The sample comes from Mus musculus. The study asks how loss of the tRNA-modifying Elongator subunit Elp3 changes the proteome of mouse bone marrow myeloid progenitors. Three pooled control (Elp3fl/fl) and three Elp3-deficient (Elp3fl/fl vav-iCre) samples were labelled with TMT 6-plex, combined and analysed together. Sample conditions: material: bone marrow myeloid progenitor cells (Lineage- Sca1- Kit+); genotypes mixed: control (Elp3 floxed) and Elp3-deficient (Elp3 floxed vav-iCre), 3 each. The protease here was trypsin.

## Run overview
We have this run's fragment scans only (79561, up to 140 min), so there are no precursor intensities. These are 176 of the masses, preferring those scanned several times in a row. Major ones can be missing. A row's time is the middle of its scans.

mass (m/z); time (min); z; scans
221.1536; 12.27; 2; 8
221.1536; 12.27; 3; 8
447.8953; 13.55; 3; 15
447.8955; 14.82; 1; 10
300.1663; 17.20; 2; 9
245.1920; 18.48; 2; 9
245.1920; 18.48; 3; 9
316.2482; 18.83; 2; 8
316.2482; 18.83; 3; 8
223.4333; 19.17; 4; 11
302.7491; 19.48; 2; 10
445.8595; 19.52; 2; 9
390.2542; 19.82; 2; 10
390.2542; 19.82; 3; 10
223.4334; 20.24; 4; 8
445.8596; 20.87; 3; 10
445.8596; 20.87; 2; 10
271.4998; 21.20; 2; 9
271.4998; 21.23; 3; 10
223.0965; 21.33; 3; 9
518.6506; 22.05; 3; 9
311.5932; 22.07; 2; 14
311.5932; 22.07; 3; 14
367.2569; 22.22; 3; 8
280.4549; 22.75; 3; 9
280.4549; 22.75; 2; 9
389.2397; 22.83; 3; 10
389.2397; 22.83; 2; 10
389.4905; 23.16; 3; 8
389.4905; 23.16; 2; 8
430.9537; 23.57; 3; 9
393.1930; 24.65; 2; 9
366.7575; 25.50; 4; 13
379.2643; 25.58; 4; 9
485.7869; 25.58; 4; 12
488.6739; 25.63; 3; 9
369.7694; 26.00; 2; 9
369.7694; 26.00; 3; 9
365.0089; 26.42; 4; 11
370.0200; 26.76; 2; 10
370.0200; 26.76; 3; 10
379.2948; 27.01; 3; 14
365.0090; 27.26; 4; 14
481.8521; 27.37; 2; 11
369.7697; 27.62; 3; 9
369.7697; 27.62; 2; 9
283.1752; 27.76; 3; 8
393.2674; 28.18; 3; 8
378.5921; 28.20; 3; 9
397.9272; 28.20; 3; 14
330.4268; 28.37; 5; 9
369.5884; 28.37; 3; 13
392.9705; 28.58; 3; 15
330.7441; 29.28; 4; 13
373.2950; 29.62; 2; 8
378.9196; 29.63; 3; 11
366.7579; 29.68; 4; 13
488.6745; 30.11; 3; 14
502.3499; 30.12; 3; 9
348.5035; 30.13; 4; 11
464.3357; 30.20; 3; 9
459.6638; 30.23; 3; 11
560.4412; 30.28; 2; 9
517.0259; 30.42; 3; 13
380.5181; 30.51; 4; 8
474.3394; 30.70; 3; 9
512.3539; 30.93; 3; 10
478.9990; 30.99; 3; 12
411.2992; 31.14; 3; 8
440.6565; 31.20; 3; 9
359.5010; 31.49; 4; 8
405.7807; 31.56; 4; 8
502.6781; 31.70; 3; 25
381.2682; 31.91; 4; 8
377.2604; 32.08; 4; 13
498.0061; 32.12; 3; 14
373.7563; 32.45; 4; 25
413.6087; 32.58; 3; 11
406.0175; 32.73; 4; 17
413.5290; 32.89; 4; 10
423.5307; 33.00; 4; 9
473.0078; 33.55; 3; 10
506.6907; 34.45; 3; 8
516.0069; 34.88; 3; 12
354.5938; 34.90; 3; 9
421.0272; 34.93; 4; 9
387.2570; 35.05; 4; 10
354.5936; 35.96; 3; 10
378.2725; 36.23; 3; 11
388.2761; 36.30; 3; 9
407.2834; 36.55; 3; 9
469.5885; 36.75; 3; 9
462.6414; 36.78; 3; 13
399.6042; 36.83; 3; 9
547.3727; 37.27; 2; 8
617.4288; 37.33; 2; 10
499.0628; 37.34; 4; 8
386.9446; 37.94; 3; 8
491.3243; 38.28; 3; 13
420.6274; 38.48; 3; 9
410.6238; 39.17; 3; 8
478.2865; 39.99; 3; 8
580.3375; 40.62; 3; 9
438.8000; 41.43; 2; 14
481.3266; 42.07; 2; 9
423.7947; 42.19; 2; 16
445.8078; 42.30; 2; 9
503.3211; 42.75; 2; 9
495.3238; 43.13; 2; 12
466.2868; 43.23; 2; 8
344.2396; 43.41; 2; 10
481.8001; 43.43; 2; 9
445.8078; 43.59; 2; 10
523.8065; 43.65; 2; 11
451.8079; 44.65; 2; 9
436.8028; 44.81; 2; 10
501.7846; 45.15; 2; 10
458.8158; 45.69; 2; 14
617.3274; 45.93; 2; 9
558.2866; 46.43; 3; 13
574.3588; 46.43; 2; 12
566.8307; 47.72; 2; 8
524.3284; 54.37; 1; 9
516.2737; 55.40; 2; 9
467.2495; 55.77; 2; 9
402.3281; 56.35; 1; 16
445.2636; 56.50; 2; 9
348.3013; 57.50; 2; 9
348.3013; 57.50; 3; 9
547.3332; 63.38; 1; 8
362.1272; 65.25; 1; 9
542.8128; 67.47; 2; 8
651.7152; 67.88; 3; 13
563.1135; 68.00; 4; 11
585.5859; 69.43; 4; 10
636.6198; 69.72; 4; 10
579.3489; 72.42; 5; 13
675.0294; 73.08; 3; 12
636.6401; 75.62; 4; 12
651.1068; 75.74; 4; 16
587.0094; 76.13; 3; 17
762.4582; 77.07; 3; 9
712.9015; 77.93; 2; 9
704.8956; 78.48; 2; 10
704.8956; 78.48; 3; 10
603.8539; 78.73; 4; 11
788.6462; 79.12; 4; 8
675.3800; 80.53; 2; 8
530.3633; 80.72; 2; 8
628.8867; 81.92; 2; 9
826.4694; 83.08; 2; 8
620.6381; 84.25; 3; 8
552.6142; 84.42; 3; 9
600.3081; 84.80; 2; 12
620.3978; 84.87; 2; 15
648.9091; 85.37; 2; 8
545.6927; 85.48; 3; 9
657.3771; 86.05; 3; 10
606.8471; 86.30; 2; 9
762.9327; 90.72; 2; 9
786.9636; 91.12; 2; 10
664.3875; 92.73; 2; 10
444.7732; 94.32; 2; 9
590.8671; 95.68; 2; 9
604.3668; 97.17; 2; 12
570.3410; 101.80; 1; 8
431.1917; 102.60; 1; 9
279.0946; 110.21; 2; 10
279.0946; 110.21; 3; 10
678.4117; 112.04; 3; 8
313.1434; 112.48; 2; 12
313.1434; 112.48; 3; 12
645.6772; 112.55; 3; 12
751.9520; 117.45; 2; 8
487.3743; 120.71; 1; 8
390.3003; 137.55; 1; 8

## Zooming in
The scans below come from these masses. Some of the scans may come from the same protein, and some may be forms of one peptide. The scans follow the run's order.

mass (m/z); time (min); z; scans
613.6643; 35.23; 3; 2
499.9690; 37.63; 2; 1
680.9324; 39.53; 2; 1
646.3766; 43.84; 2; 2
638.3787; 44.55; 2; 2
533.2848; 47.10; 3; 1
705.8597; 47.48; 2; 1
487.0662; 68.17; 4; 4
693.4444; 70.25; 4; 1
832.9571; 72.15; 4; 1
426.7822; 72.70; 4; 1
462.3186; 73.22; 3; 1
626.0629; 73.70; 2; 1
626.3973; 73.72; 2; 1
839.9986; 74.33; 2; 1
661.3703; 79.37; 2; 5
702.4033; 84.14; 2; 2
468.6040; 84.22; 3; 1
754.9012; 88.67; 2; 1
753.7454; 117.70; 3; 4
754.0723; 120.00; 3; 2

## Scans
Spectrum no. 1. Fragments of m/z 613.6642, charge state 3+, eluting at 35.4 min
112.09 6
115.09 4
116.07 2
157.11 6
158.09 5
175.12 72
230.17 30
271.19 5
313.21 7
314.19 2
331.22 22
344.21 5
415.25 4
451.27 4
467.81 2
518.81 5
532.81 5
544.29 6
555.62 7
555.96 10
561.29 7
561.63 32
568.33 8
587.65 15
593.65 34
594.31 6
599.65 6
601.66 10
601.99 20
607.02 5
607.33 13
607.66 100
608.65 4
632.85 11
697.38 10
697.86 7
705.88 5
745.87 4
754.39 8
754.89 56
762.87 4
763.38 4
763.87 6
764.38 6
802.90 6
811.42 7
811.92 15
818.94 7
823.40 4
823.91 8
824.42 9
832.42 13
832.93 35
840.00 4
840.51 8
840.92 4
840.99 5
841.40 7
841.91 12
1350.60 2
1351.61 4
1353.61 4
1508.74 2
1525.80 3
Interpretation: [+229.1629]-NAEK[+229.1629]YAEEDRR
Estimated probability: 0.99
Protein: Stress-70 protein, mitochondrial (Hspa9, P38647)
Ions assigned:
| m/z | ion |
|---|---|
| 112.09 | immonium R-NH3 |
| 157.11 | y1-H2O |
| 158.09 | y1-NH3 |
| 175.12 | y1 |
| 230.17 | intact tag |
| 313.21 | y2-H2O |
| 314.19 | y2-NH3 |
| 331.22 | y2 |
| 344.21 | b1 |
| 415.25 | b2 |
| 451.27 | b4(2+) |
| 532.81 | b5(2+) |
| 544.29 | b3 |
| 568.33 | b6(2+) |
| 607.66 | prec-H2O(3+) |
| 632.85 | b7(2+) |
| 697.38 | b8(2+) |
| 745.87 | b9-H2O(2+) |
| 754.89 | b9(2+) |
| 823.91 | b10-H2O(2+) |
| 824.42 | b10-NH3(2+) |
| 832.93 | b10(2+) |
| 1508.74 | b9 |

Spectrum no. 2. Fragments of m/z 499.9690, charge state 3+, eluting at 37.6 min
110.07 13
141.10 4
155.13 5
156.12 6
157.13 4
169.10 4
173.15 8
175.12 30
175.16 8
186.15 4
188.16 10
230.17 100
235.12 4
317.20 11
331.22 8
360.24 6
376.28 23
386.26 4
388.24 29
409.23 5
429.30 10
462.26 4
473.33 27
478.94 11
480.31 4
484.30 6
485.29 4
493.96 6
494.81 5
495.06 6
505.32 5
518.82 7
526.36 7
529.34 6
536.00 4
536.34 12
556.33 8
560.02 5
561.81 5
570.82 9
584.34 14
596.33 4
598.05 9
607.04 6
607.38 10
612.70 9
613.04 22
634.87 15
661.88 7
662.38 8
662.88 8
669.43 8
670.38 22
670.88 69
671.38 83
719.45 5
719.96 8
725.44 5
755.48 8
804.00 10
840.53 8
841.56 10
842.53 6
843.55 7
Interpretation: [+229.1629]-TMSSK[+229.1629]EK[+229.1629]
Estimated probability: 0.40
Protein: High mobility group protein B3 (Hmgb3, O54879), if the peptide is right
Ions assigned:
| m/z | ion |
|---|---|
| 230.17 | intact tag |
| 331.22 | b1 |
| 376.28 | y1 |
| 462.26 | b2 |
| 493.96 | prec-H2O(3+) |
| 505.32 | y2 |
| 518.82 | y5(2+) |
| 561.81 | b6(2+) |
| 584.34 | y6(2+) |

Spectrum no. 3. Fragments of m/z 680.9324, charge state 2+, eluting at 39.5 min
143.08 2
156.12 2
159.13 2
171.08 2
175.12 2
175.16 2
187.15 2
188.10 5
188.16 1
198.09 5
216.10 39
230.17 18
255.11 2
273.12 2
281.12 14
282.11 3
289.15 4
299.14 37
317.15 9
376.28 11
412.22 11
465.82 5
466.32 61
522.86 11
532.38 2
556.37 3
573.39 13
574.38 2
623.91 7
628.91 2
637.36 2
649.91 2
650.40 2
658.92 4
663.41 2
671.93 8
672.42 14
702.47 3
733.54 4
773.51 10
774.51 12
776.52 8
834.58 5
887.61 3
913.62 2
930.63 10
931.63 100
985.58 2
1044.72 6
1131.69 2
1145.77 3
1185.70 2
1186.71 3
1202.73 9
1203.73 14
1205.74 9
Interpretation: NTTIPTK[+229.1629]K[+229.1629]
Estimated probability: 0.99
Protein: Stress-70 protein, mitochondrial (Hspa9, P38647)
Ions assigned:
| m/z | ion |
|---|---|
| 188.10 | a2 |
| 198.09 | b2-H2O |
| 216.10 | b2 |
| 230.17 | intact tag |
| 289.15 | a3 |
| 299.14 | b3-H2O |
| 317.15 | b3 |
| 376.28 | y1 |
| 412.22 | b4-H2O |
| 466.32 | y4(2+) |
| 522.86 | y5(2+) |
| 556.37 | int. PTK[+229.1629] |
| 573.39 | y6(2+) |
| 623.91 | y7(2+) |
| 671.93 | prec-H2O(2+) |
| 672.42 | prec-NH3(2+) |
| 733.54 | y2 |
| 834.58 | y3 |
| 913.62 | y4-H2O |
| 931.63 | y4 |
| 1044.72 | y5 |
| 1145.77 | y6 |

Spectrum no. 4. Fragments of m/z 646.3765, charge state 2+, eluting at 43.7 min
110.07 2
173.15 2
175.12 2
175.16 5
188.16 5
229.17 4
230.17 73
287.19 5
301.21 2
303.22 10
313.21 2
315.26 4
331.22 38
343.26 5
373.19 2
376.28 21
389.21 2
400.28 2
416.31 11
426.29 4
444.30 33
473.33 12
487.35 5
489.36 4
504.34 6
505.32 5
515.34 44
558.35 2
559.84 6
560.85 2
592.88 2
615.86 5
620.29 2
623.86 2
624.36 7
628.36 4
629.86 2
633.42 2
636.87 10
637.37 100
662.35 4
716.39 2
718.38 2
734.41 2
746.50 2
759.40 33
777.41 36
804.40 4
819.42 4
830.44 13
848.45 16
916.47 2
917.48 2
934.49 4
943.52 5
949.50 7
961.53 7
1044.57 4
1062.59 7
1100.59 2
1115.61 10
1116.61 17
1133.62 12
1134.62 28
Interpretation: [+229.1629]-TIAP[+15.9949]C[+57.0215]QK[+229.1629]
Estimated probability: 0.90
Protein: Stress-70 protein, mitochondrial (Hspa9, P38647)
Ions assigned:
| m/z | ion |
|---|---|
| 230.17 | intact tag |
| 303.22 | a1 |
| 331.22 | b1 |
| 376.28 | y1 |
| 389.21 | y4(2+) |
| 416.31 | a2 |
| 426.29 | b2-H2O |
| 444.30 | b2 |
| 487.35 | a3 |
| 504.34 | y2 |
| 515.34 | b3 |
| 637.37 | prec-H2O(2+) |
| 759.40 | y4-H2O |
| 777.41 | y4 |
| 848.45 | y5 |
| 916.47 | b6 |
| 917.48 | b6 isotope |
| 961.53 | y6 |

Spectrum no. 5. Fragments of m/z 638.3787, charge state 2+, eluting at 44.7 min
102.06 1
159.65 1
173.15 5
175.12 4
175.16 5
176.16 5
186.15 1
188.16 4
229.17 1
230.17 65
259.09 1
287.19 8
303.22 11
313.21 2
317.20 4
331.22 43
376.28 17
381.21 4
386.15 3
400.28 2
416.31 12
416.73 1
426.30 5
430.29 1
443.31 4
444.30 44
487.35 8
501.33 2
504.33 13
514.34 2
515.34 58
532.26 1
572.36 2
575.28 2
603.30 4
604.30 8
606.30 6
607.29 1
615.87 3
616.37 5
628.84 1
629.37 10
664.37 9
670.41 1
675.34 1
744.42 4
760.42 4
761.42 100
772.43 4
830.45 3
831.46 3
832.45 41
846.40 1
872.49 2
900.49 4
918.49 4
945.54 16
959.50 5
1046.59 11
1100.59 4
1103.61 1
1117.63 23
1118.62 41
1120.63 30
Relative to scan 4, the neutral mass is about 16.00 Da lighter. Recurring here: scan 4's b1, b2, b3, y1 and y2. Moved by the same mass, divided by the ion's charge: that scan's b6 to 900.49, y4 to 761.42, y4(2+) to 381.21, y5 to 832.45, y6 to 945.54.
Interpretation: [+229.1629]-TIAPC[+57.0215]QK[+229.1629]
Estimated probability: 0.99
Protein: Stress-70 protein, mitochondrial (Hspa9, P38647)
Ions assigned:
| m/z | ion |
|---|---|
| 230.17 | intact tag |
| 303.22 | a1 |
| 331.22 | b1 |
| 376.28 | y1 |
| 381.21 | y4(2+) |
| 386.15 | int. PC[+57.0215]Q |
| 416.31 | a2 |
| 416.73 | y5(2+) |
| 426.30 | b2-H2O |
| 444.30 | b2 |
| 487.35 | a3 |
| 504.33 | y2 |
| 515.34 | b3 |
| 629.37 | prec-H2O(2+) |
| 664.37 | y3 |
| 761.42 | y4 |
| 772.43 | b5 |
| 832.45 | y5 |
| 872.49 | a6 |
| 900.49 | b6 |
| 945.54 | y6 |

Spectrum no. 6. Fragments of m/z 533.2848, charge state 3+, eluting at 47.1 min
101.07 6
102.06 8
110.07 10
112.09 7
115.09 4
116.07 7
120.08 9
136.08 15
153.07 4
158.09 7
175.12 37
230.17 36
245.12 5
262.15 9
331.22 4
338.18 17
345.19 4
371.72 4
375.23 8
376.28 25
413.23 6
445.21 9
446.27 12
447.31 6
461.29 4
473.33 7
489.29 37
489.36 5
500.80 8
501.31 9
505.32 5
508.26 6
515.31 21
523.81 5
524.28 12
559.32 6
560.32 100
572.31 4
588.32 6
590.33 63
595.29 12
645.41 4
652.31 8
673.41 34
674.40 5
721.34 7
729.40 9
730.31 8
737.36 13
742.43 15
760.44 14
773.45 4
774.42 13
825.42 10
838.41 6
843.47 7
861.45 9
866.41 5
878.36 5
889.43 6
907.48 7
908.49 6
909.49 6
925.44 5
Interpretation: [+229.1629]-TSAALSTM[+15.9949]GSAISR
Estimated probability: 0.99
Protein: Tumor protein D54 (Tpd52l2, Q9CYZ2)
Ions assigned:
| m/z | ion |
|---|---|
| 112.09 | immonium R-NH3 |
| 158.09 | y1-NH3 |
| 175.12 | y1 |
| 230.17 | intact tag |
| 245.12 | y2-NH3 |
| 262.15 | y2 |
| 331.22 | b1 |
| 375.23 | y3 |
| 446.27 | y4 |
| 461.29 | a3 |
| 489.29 | b3 |
| 560.32 | b4 |
| 572.31 | y6-H2O |
| 590.33 | y6 |
| 645.41 | a5 |
| 673.41 | b5 |
| 737.36 | y7 |
| 742.43 | b6-H2O |
| 760.44 | b6 |
| 774.42 | y8-CH4SO |
| 838.41 | y8 |
| 843.47 | b7-H2O |
| 861.45 | y9-CH4SO |
| 925.44 | y9 |

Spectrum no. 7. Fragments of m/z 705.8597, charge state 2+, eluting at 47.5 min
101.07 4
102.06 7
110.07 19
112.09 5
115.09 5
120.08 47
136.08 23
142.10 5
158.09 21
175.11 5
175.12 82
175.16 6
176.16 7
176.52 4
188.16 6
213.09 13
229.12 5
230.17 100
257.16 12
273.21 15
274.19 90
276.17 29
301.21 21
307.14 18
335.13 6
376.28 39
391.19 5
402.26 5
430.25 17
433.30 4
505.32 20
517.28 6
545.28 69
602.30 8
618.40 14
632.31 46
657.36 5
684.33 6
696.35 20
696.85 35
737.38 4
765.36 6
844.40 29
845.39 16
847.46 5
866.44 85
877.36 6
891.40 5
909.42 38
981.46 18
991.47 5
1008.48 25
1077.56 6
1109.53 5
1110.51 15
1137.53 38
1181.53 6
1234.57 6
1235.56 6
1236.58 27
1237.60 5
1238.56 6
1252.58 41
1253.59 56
Interpretation: [+229.1629]-AEDGYSGVEVR
Estimated probability: 0.99
Protein: Small ribosomal subunit protein uS3 (Rps3, P62908)
Ions assigned:
| m/z | ion |
|---|---|
| 102.06 | immonium E |
| 112.09 | immonium R-NH3 |
| 136.08 | immonium Y |
| 158.09 | y1-NH3 |
| 175.12 | y1 |
| 229.12 | int. VE |
| 230.17 | intact tag |
| 257.16 | y2-NH3 |
| 273.21 | a1 |
| 274.19 | y2 |
| 301.21 | b1 |
| 402.26 | a2 |
| 430.25 | b2 |
| 517.28 | a3 |
| 545.28 | b3 |
| 602.30 | b4 |
| 696.85 | prec-H2O(2+) |
| 765.36 | b5 |
| 866.44 | y8 |
| 891.40 | b7-H2O |
| 909.42 | b7 |
| 981.46 | y9 |
| 1008.48 | b8 |
| 1109.53 | a9 |
| 1110.51 | y10 |
| 1137.53 | b9 |

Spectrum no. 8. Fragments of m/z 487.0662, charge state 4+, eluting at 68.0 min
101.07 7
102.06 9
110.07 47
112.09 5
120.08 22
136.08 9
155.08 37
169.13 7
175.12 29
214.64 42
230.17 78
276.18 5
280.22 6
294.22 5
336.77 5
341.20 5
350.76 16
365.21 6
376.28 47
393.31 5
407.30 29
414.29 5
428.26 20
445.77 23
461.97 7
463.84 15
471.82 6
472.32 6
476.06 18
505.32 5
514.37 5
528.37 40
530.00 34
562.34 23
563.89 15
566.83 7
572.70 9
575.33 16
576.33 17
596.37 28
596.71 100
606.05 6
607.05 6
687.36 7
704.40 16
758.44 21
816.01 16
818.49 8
Interpretation: [+229.1629]-K[+229.1629]LLLEATRGEK[+229.1629]
Estimated probability: 0.99
Protein: RNA-binding protein 28 (Rbm28, Q8CGC6)
Ions assigned:
| m/z | ion |
|---|---|
| 102.06 | immonium E |
| 112.09 | immonium R-NH3 |
| 230.17 | intact tag |
| 294.22 | b1(2+) |
| 350.76 | b2(2+) |
| 376.28 | y1 |
| 407.30 | b3(2+) |
| 445.77 | y6(2+) |
| 461.97 | b8(3+) |
| 463.84 | b4(2+) |
| 505.32 | y2 |
| 528.37 | b5(2+) |
| 562.34 | y3 |
| 563.89 | b6(2+) |
| 566.83 | y8(2+) |

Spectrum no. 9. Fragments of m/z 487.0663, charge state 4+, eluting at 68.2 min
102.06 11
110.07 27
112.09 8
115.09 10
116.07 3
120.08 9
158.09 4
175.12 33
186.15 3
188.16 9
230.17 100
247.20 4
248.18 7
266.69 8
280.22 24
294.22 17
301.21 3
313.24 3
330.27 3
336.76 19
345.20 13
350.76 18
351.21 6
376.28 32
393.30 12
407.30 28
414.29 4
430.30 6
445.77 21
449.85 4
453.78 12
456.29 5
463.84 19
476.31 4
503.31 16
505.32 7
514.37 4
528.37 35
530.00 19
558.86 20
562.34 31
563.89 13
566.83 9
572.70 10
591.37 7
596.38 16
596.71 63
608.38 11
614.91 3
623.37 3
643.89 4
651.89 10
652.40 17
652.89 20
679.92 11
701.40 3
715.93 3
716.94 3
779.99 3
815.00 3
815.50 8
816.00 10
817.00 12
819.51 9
Same precursor as scan 8 and at about the same time. Shared peaks include scan 8's b4(2+), b5(2+), b6(2+), y1, y2, y3, y6(2+) and y8(2+).
Interpretation: [+229.1629]-K[+229.1629]LLLEATRGEK[+229.1629]
Estimated probability: 0.99
Protein: RNA-binding protein 28 (Rbm28, Q8CGC6)
Ions assigned:
| m/z | ion |
|---|---|
| 102.06 | immonium E |
| 112.09 | immonium R-NH3 |
| 230.17 | intact tag |
| 294.22 | b1(2+) |
| 350.76 | b2(2+) |
| 351.21 | y4-NH3(2+) |
| 376.28 | y1 |
| 407.30 | b3(2+) |
| 445.77 | y6(2+) |
| 463.84 | b4(2+) |
| 505.32 | y2 |
| 528.37 | b5(2+) |
| 562.34 | y3 |
| 563.89 | b6(2+) |
| 566.83 | y8(2+) |
| 623.37 | y9(2+) |
| 679.92 | y10(2+) |

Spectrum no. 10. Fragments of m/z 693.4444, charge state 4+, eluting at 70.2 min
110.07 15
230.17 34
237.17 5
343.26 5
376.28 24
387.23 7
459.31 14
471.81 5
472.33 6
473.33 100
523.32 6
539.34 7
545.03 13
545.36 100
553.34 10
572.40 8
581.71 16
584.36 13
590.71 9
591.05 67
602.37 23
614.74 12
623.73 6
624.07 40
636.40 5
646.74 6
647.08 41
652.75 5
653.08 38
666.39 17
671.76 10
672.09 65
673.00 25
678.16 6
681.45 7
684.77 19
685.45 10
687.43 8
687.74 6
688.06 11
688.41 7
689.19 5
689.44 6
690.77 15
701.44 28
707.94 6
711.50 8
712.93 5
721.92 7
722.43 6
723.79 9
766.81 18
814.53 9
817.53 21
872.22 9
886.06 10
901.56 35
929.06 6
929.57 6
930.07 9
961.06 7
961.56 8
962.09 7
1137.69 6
Interpretation: [+229.1629]-IGPK[+229.1629]K[+229.1629]PLPDHVSIVEPK[+229.1629]
Estimated probability: 0.90
Protein: Small ribosomal subunit protein uS3 (Rps3, P62908)
Ions assigned:
| m/z | ion |
|---|---|
| 110.07 | immonium H |
| 230.17 | intact tag |
| 237.17 | y2(2+) |
| 343.26 | b1 |
| 376.28 | y1 |
| 473.33 | y2 |
| 545.36 | b9(3+) |
| 584.36 | y3-H2O |
| 591.05 | b10(3+) |
| 602.37 | y3 |
| 624.07 | b11(3+) |
| 653.08 | b12(3+) |
| 690.77 | b13(3+) |
| 701.44 | y4 |
| 711.50 | b7(2+) |
| 723.79 | b14(3+) |
| 766.81 | b15(3+) |
| 814.53 | y5 |
| 817.53 | b9(2+) |
| 886.06 | b10(2+) |
| 901.56 | y6 |
| 1137.69 | y8 |

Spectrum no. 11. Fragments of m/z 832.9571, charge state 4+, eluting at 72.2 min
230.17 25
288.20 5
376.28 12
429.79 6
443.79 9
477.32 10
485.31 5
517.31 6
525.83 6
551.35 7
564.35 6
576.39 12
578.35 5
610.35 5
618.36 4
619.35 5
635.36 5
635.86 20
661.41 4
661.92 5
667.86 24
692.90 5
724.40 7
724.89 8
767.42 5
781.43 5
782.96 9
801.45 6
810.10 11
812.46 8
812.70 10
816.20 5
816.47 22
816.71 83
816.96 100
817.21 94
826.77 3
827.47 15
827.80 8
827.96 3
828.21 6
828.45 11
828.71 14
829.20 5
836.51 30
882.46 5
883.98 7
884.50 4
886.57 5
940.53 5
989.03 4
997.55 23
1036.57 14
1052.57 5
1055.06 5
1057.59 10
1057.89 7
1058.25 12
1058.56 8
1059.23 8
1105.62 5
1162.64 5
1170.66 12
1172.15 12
Interpretation: [+229.1629]-K[+229.1629]LGEM[+15.9949]WN[+0.9840]NLSDNEK[+229.1629]QPYVTK[+229.1629] via the M+1 peak
Estimated probability: 0.90
Protein: High mobility group protein B3 (Hmgb3, O54879)
Ions assigned:
| m/z | ion |
|---|---|
| 230.17 | intact tag |
| 376.28 | y1 |
| 443.79 | b4(2+) |
| 477.32 | y2 |
| 517.31 | b5(2+) |
| 576.39 | y3 |
| 610.35 | b6(2+) |
| 661.41 | y7(2+) |
| 661.92 | y7(2+) isotope |
| 667.86 | b7(2+) |
| 724.89 | b8(2+) |
| 781.43 | b9(2+) |
| 782.96 | y9(2+) |
| 816.71 | prec-CH4SO(4+) |
| 816.96 | prec-CH4SO(4+) isotope |
| 817.21 | prec-CH4SO(4+) 2nd isotope |
| 828.21 | prec-H2O(4+) |
| 828.45 | prec-NH3(4+) |
| 828.71 | prec-NH3(4+) isotope |
| 836.51 | y5 |
| 882.46 | b11(2+) |
| 883.98 | y11(2+) |
| 886.57 | b4 |
| 940.53 | y12(2+) |
| 989.03 | y13-NH3(2+) |
| 997.55 | y13(2+) |
| 1055.06 | y14(2+) |

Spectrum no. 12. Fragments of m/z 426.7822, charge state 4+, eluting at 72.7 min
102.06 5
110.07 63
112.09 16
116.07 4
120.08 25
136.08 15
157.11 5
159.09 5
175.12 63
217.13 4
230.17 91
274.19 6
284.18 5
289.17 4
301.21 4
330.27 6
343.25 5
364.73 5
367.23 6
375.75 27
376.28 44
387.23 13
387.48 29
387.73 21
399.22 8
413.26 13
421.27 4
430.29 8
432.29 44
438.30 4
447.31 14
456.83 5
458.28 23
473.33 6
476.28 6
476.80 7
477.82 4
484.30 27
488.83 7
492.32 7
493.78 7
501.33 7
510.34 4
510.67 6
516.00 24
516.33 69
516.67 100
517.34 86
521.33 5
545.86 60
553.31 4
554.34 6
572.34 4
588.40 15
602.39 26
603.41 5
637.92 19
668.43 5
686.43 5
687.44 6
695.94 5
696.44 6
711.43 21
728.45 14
Interpretation: [+229.1629]-YK[+229.1629]LLGGLAVRR
Estimated probability: 0.99
Protein: Small ribosomal subunit protein uS3 (Rps3, P62908)
Ions assigned:
| m/z | ion |
|---|---|
| 112.09 | immonium R-NH3 |
| 136.08 | immonium Y |
| 157.11 | y1-H2O |
| 175.12 | y1 |
| 230.17 | intact tag |
| 364.73 | y7(2+) |
| 375.75 | b2(2+) |
| 413.26 | y3-NH3 |
| 421.27 | y8(2+) |
| 430.29 | y3 |
| 432.29 | b3(2+) |
| 477.82 | y9(2+) |
| 484.30 | y4-NH3 |
| 488.83 | b4(2+) |
| 501.33 | y4 |
| 510.67 | b10(3+) |
| 517.34 | b5(2+) |
| 545.86 | b6(2+) |
| 602.39 | b7(2+) |
| 637.92 | b8(2+) |
| 687.44 | b9(2+) |
| 711.43 | y7-NH3 |
| 728.45 | y7 |

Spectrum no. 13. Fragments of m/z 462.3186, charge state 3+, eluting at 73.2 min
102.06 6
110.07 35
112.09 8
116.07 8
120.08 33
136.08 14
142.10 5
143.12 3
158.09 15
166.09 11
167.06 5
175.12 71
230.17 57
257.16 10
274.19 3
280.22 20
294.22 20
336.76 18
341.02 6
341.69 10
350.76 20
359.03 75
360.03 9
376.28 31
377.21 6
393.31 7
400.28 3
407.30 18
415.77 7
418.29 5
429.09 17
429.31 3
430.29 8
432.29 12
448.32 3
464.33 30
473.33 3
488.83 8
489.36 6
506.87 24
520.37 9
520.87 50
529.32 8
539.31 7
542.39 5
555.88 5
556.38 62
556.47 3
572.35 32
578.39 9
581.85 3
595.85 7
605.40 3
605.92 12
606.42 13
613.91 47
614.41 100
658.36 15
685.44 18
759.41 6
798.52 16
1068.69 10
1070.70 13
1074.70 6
Interpretation: [+229.1629]-K[+229.1629]LLGGLAVR
Estimated probability: 0.99
Protein: Small ribosomal subunit protein uS3 (Rps3, P62908)
Ions assigned:
| m/z | ion |
|---|---|
| 112.09 | immonium R-NH3 |
| 158.09 | y1-NH3 |
| 175.12 | y1 |
| 230.17 | intact tag |
| 257.16 | y2-NH3 |
| 274.19 | y2 |
| 294.22 | b1(2+) |
| 350.76 | b2(2+) |
| 407.30 | b3(2+) |
| 464.33 | b5(2+) |
| 520.87 | b6(2+) |
| 556.38 | b7(2+) |
| 572.35 | y6 |
| 605.92 | b8(2+) |
| 606.42 | b8(2+) isotope |
| 685.44 | y7 |
| 798.52 | y8 |

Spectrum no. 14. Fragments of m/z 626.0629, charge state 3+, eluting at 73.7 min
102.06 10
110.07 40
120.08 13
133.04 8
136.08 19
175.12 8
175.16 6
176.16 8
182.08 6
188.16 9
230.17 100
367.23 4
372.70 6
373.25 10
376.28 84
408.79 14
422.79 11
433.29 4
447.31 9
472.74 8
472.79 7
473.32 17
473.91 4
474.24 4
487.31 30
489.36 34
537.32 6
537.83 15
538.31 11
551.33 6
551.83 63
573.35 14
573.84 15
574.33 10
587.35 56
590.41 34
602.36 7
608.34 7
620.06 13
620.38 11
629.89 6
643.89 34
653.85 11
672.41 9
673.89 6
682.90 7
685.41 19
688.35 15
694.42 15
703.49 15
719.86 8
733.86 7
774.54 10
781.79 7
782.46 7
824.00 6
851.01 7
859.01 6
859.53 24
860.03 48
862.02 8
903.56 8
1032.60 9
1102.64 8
Interpretation: [+229.1629]-GK[+229.1629]TVEEALTIK[+229.1629]
Estimated probability: 0.99
Protein: Iron-sulfur cluster assembly enzyme ISCU (Iscu, Q9D7P6)
Ions assigned:
| m/z | ion |
|---|---|
| 102.06 | immonium E |
| 230.17 | intact tag |
| 373.25 | b3(2+) |
| 376.28 | y1 |
| 422.79 | b4(2+) |
| 487.31 | b5(2+) |
| 489.36 | y2 |
| 551.83 | b6(2+) |
| 587.35 | b7(2+) |
| 590.41 | y3 |
| 620.06 | prec-H2O(3+) |
| 620.38 | prec-NH3(3+) |
| 643.89 | b8(2+) |
| 685.41 | b9-H2O(2+) |
| 694.42 | b9(2+) |
| 703.49 | y4 |
| 903.56 | y6 |
| 1102.64 | b6 |

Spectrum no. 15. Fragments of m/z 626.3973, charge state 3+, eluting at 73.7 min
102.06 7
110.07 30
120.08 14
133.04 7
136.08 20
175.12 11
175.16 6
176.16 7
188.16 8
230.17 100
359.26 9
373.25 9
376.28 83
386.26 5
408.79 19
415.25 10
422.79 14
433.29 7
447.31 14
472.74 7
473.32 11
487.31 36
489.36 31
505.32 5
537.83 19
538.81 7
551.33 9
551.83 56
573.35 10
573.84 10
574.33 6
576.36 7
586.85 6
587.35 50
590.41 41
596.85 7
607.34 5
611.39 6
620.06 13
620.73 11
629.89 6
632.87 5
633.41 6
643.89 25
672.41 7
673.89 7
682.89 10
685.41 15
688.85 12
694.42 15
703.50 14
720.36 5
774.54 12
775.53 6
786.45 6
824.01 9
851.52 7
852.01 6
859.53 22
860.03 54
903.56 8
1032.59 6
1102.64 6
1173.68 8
Interpretation: [+229.1629]-GK[+229.1629]TVEEALTIK[+229.1629] via the M+1 peak
Estimated probability: 0.99
Protein: Iron-sulfur cluster assembly enzyme ISCU (Iscu, Q9D7P6)
Ions assigned:
| m/z | ion |
|---|---|
| 102.06 | immonium E |
| 230.17 | intact tag |
| 359.26 | y1-NH3 |
| 373.25 | b3(2+) |
| 376.28 | y1 |
| 422.79 | b4(2+) |
| 487.31 | b5(2+) |
| 489.36 | y2 |
| 551.83 | b6(2+) |
| 587.35 | b7(2+) |
| 590.41 | y3 |
| 620.06 | prec-H2O(3+) |
| 643.89 | b8(2+) |
| 685.41 | b9-H2O(2+) |
| 694.42 | b9(2+) |
| 703.50 | y4 |
| 774.54 | y5 |
| 903.56 | y6 |
| 1032.59 | y7 |
| 1102.64 | b6 |
| 1173.68 | b7 |

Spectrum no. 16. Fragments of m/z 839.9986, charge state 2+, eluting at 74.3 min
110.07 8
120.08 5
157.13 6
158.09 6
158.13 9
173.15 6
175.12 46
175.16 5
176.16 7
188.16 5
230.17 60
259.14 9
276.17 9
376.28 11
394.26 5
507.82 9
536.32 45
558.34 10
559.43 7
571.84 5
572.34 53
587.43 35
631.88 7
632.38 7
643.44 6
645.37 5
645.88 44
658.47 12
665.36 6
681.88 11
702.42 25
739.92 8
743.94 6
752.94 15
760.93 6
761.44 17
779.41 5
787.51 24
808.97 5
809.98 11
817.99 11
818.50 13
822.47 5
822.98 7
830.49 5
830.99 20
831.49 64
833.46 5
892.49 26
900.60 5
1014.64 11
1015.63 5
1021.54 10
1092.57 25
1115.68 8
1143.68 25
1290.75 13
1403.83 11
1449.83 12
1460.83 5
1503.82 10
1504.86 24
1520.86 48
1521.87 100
Interpretation: [+229.1629]-K[+229.1629]AELNEFLTR
Estimated probability: 0.99
Protein: Small ribosomal subunit protein uS3 (Rps3, P62908)
Ions assigned:
| m/z | ion |
|---|---|
| 120.08 | immonium F |
| 158.09 | y1-NH3 |
| 175.12 | y1 |
| 230.17 | intact tag |
| 259.14 | y2-NH3 |
| 276.17 | y2 |
| 507.82 | b5(2+) |
| 536.32 | y4 |
| 559.43 | a1 |
| 572.34 | b6(2+) |
| 587.43 | b1 |
| 645.88 | b7(2+) |
| 658.47 | b2 |
| 665.36 | y5 |
| 702.42 | b8(2+) |
| 743.94 | b9-H2O(2+) |
| 752.94 | b9(2+) |
| 779.41 | y6 |
| 787.51 | b3 |
| 830.99 | prec-H2O(2+) |
| 831.49 | prec-NH3(2+) |
| 892.49 | y7 |
| 900.60 | b4 |
| 1014.64 | b5 |
| 1021.54 | y8 |
| 1092.57 | y9 |
| 1115.68 | a6 |
| 1143.68 | b6 |
| 1290.75 | b7 |
| 1403.83 | b8 |

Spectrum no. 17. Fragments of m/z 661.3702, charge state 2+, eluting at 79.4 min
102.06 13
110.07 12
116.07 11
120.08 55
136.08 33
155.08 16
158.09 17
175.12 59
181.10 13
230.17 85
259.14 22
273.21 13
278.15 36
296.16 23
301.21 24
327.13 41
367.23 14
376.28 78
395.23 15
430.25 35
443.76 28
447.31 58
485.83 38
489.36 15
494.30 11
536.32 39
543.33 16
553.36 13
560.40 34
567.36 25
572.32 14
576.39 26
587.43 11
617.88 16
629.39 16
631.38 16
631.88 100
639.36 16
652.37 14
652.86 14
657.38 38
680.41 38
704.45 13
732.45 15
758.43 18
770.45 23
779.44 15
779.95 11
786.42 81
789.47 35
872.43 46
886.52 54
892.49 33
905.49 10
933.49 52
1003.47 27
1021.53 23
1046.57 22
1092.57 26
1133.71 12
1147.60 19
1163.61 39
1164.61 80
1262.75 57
Against scan 16, this peptide measures about 357.26 Da lighter. The peaks in common include scan 16's y1, y4, y7 and y8. Shifted by that mass: that scan's b2 to 301.21 (b1 here), b3 to 430.25 (b2 here), b4 to 543.33 (b3 here), b5 to 657.38 (b4 here), b6 to 786.42 (b5 here).
Interpretation: [+229.1629]-AELNEFLTR
Estimated probability: 0.99
Protein: Small ribosomal subunit protein uS3 (Rps3, P62908)
Ions assigned:
| m/z | ion |
|---|---|
| 102.06 | immonium E |
| 120.08 | immonium F |
| 158.09 | y1-NH3 |
| 175.12 | y1 |
| 230.17 | intact tag |
| 259.14 | y2-NH3 |
| 273.21 | a1 |
| 301.21 | b1 |
| 430.25 | b2 |
| 536.32 | y4 |
| 543.33 | b3 |
| 652.37 | prec-H2O(2+) |
| 652.86 | prec-NH3(2+) |
| 657.38 | b4 |
| 758.43 | a5 |
| 786.42 | b5 |
| 892.49 | y7 |
| 905.49 | a6 |
| 933.49 | b6 |
| 1021.53 | y8 |
| 1046.57 | b7 |

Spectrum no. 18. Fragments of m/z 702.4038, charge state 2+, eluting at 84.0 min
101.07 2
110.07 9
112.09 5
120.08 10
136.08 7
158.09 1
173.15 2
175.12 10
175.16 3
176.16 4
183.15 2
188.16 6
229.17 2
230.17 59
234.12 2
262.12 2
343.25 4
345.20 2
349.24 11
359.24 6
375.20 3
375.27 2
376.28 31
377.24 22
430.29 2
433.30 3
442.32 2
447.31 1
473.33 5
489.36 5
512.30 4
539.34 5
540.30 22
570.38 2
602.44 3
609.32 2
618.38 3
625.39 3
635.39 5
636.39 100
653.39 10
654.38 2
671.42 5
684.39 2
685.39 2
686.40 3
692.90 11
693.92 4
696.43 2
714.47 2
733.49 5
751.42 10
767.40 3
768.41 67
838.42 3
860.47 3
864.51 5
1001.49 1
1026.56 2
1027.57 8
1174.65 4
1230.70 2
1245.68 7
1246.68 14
Interpretation: [+229.1629]-FYIDPYK[+229.1629]
Estimated probability: 0.99
Protein: H/ACA ribonucleoprotein complex subunit 1 (Gar1, Q9CY66)
Ions assigned:
| m/z | ion |
|---|---|
| 120.08 | immonium F |
| 136.08 | immonium Y |
| 230.17 | intact tag |
| 349.24 | a1 |
| 376.28 | y1 |
| 377.24 | b1 |
| 512.30 | a2 |
| 539.34 | y2 |
| 540.30 | b2 |
| 618.38 | y3-H2O |
| 625.39 | a3 |
| 636.39 | y3 |
| 653.39 | b3 |
| 751.42 | y4 |
| 768.41 | b4 |
| 1027.57 | y6 |

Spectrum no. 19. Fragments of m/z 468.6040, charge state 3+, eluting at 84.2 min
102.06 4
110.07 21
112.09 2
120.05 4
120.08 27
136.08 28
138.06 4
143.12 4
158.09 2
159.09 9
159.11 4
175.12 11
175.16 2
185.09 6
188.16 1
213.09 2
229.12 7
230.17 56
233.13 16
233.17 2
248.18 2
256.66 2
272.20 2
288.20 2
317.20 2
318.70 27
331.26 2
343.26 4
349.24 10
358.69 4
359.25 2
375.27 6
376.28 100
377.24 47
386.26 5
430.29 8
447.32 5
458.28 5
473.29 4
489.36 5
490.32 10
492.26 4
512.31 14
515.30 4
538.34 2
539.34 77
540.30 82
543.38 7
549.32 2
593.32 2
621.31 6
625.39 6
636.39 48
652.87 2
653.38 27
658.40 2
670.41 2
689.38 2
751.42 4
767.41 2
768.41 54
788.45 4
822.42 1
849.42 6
Same neutral mass as scan 18, in a different charge state and at about the same time. Recurring here: scan 18's b1, b2, b3, b4, y1, y2, y3 and y4.
Interpretation: [+229.1629]-FYIDPYK[+229.1629]
Estimated probability: 0.98
Protein: H/ACA ribonucleoprotein complex subunit 1 (Gar1, Q9CY66)
Ions assigned:
| m/z | ion |
|---|---|
| 120.08 | immonium F |
| 136.08 | immonium Y |
| 185.09 | int. DP-CO |
| 213.09 | int. DP |
| 229.12 | int. ID |
| 230.17 | intact tag |
| 318.70 | y3(2+) |
| 349.24 | a1 |
| 359.25 | y1-NH3 |
| 376.28 | y1 |
| 377.24 | b1 |
| 512.31 | a2 |
| 539.34 | y2 |
| 540.30 | b2 |
| 625.39 | a3 |
| 636.39 | y3 |
| 653.38 | b3 |
| 751.42 | y4 |
| 768.41 | b4 |

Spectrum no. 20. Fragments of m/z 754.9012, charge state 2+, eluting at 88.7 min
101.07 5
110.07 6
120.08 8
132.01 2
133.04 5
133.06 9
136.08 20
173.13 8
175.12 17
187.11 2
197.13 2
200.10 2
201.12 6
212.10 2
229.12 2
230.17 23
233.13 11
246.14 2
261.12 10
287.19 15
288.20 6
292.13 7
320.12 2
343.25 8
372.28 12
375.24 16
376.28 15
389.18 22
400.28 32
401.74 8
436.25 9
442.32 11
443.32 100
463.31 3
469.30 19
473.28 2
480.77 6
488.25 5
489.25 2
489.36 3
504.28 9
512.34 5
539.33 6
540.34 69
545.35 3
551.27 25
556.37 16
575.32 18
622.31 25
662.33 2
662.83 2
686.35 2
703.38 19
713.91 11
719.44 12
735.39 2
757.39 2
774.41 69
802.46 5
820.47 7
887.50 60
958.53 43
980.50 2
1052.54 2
Interpretation: [+229.1629]-GLC[+47.9847]AIAQAESLR
Estimated probability: 0.90
Protein: Small ribosomal subunit protein uS3 (Rps3, P62908)
Ions assigned:
| m/z | ion |
|---|---|
| 101.07 | immonium Q |
| 173.13 | int. SL-CO |
| 175.12 | y1 |
| 200.10 | int. AQ |
| 201.12 | int. SL |
| 230.17 | intact tag |
| 287.19 | b1 |
| 288.20 | y2 |
| 372.28 | a2 |
| 375.24 | y3 |
| 400.28 | b2 |
| 504.28 | y4 |
| 551.27 | b3 |
| 575.32 | y5 |
| 622.31 | b4 |
| 686.35 | y6-NH3 |
| 703.38 | y6 |
| 735.39 | b5 |
| 757.39 | y7-NH3 |
| 774.41 | y7 |
| 887.50 | y8 |
| 958.53 | y9 |

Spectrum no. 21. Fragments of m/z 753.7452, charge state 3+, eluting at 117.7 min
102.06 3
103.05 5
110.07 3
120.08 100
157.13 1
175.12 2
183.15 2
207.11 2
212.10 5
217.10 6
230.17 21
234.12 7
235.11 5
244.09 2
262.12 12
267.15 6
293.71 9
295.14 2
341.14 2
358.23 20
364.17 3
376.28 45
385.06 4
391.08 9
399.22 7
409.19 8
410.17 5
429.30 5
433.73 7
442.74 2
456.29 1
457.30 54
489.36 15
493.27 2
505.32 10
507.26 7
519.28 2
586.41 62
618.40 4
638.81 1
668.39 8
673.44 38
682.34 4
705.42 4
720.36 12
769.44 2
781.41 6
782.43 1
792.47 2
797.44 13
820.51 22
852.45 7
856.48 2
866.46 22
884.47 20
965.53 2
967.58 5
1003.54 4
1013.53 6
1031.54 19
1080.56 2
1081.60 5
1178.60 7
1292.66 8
Interpretation: [+229.1629]-QVPNESFFNFFSPLK[+229.1629]
Estimated probability: 0.99
Protein: Nucleosome assembly protein 1-like 4 (Nap1l4, Q78ZA7)
Ions assigned:
| m/z | ion |
|---|---|
| 102.06 | immonium E |
| 120.08 | immonium F |
| 207.11 | int. SF-CO |
| 212.10 | int. PN |
| 217.10 | int. SF-H2O |
| 230.17 | intact tag |
| 234.12 | int. FN-CO |
| 235.11 | int. SF |
| 244.09 | int. NE |
| 262.12 | int. FN |
| 267.15 | int. FF-CO |
| 293.71 | y3(2+) |
| 295.14 | int. FF |
| 341.14 | int. PNE |
| 358.23 | b1 |
| 376.28 | y1 |
| 409.19 | int. FFN |
| 429.30 | a2 |
| 457.30 | b2 |
| 489.36 | y2 |
| 586.41 | y3 |
| 668.39 | b4 |
| 673.44 | y4 |
| 769.44 | a5 |
| 797.44 | b5 |
| 820.51 | y5 |
| 856.48 | a6 |
| 866.46 | b6-H2O |
| 884.47 | b6 |
| 967.58 | y6 |
| 1003.54 | a7 |
| 1013.53 | b7-H2O |
| 1031.54 | b7 |
| 1178.60 | b8 |
| 1292.66 | b9 |

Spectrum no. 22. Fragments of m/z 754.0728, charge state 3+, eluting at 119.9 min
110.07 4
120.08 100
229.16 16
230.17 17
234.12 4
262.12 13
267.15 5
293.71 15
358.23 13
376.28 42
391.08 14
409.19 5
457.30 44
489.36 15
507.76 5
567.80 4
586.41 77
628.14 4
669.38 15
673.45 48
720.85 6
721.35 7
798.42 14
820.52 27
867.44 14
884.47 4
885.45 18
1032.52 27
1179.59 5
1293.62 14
Against scan 21, this peptide measures about 0.98 Da heavier. Shared peaks include that scan's b1, b2, y1, y2, y3, y3(2+), y4 and y5. Moved by the same mass: scan 21's b4 to 669.38, b5 to 798.42, b6 to 885.45, b7 to 1032.52, b8 to 1179.59.
Interpretation: [+229.1629]-QVPN[+0.9840]ESFFNFFSPLK[+229.1629]
Estimated probability: 0.98
Protein: Nucleosome assembly protein 1-like 4 (Nap1l4, Q78ZA7)
Ions assigned:
| m/z | ion |
|---|---|
| 120.08 | immonium F |
| 230.17 | intact tag |
| 234.12 | int. FN-CO |
| 262.12 | int. FN |
| 293.71 | y3(2+) |
| 358.23 | b1 |
| 376.28 | y1 |
| 409.19 | int. FFN |
| 457.30 | b2 |
| 489.36 | y2 |
| 586.41 | y3 |
| 669.38 | b4 |
| 673.45 | y4 |
| 798.42 | b5 |
| 820.52 | y5 |
| 867.44 | b6-H2O |
| 885.45 | b6 |
| 1032.52 | b7 |
| 1179.59 | b8 |
| 1293.62 | b9 |

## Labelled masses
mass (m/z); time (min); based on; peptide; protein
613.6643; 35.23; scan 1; [+229.1629]-NAEK[+229.1629]YAEEDRR; Hspa9
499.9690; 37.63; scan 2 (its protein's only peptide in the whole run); [+229.1629]-TMSSK[+229.1629]EK[+229.1629] (only a guess); Hmgb3, if the peptide is right (rests on one peptide)
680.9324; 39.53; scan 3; NTTIPTK[+229.1629]K[+229.1629]; Hspa9
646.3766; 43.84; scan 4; [+229.1629]-TIAP[+15.9949]C[+57.0215]QK[+229.1629]; Hspa9
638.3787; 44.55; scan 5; [+229.1629]-TIAPC[+57.0215]QK[+229.1629]; Hspa9
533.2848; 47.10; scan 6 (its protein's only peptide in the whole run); [+229.1629]-TSAALSTM[+15.9949]GSAISR; Tpd52l2 (rests on one peptide)
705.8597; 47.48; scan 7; [+229.1629]-AEDGYSGVEVR; Rps3
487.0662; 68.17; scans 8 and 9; [+229.1629]-K[+229.1629]LLLEATRGEK[+229.1629]; Rbm28
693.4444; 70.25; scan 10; [+229.1629]-IGPK[+229.1629]K[+229.1629]PLPDHVSIVEPK[+229.1629]; Rps3
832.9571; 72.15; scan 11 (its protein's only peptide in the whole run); [+229.1629]-K[+229.1629]LGEM[+15.9949]WN[+0.9840]NLSDNEK[+229.1629]QPYVTK[+229.1629] via the M+1 peak; Hmgb3 (rests on one peptide)
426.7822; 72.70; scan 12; [+229.1629]-YK[+229.1629]LLGGLAVRR; Rps3
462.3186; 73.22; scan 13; [+229.1629]-K[+229.1629]LLGGLAVR; Rps3
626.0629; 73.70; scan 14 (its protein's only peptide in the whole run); [+229.1629]-GK[+229.1629]TVEEALTIK[+229.1629]; Iscu (rests on one peptide)
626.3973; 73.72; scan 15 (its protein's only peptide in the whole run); [+229.1629]-GK[+229.1629]TVEEALTIK[+229.1629] via the M+1 peak; Iscu (rests on one peptide)
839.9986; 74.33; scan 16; [+229.1629]-K[+229.1629]AELNEFLTR; Rps3
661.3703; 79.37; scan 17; [+229.1629]-AELNEFLTR; Rps3
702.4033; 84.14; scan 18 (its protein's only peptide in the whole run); [+229.1629]-FYIDPYK[+229.1629]; Gar1 (rests on one peptide)
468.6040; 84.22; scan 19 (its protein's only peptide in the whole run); [+229.1629]-FYIDPYK[+229.1629]; Gar1 (rests on one peptide)
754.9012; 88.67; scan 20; [+229.1629]-GLC[+47.9847]AIAQAESLR; Rps3
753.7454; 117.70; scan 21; [+229.1629]-QVPNESFFNFFSPLK[+229.1629]; Nap1l4
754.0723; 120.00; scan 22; [+229.1629]-QVPN[+0.9840]ESFFNFFSPLK[+229.1629]; Nap1l4

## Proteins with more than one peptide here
- Scans 1, 3, 4 and 5: 3 peptides of Stress-70 protein, mitochondrial (Hspa9, P38647). These scans cover residues 362-368, 461-468 and 564-574 of its 679 residues.
- Scans 7, 10, 12, 13, 16, 17 and 20: 7 peptides of Small ribosomal subunit protein uS3 (Rps3, P62908). These scans cover residues 18-27, 30-40, 95-117 and 198-214 of its 243 residues.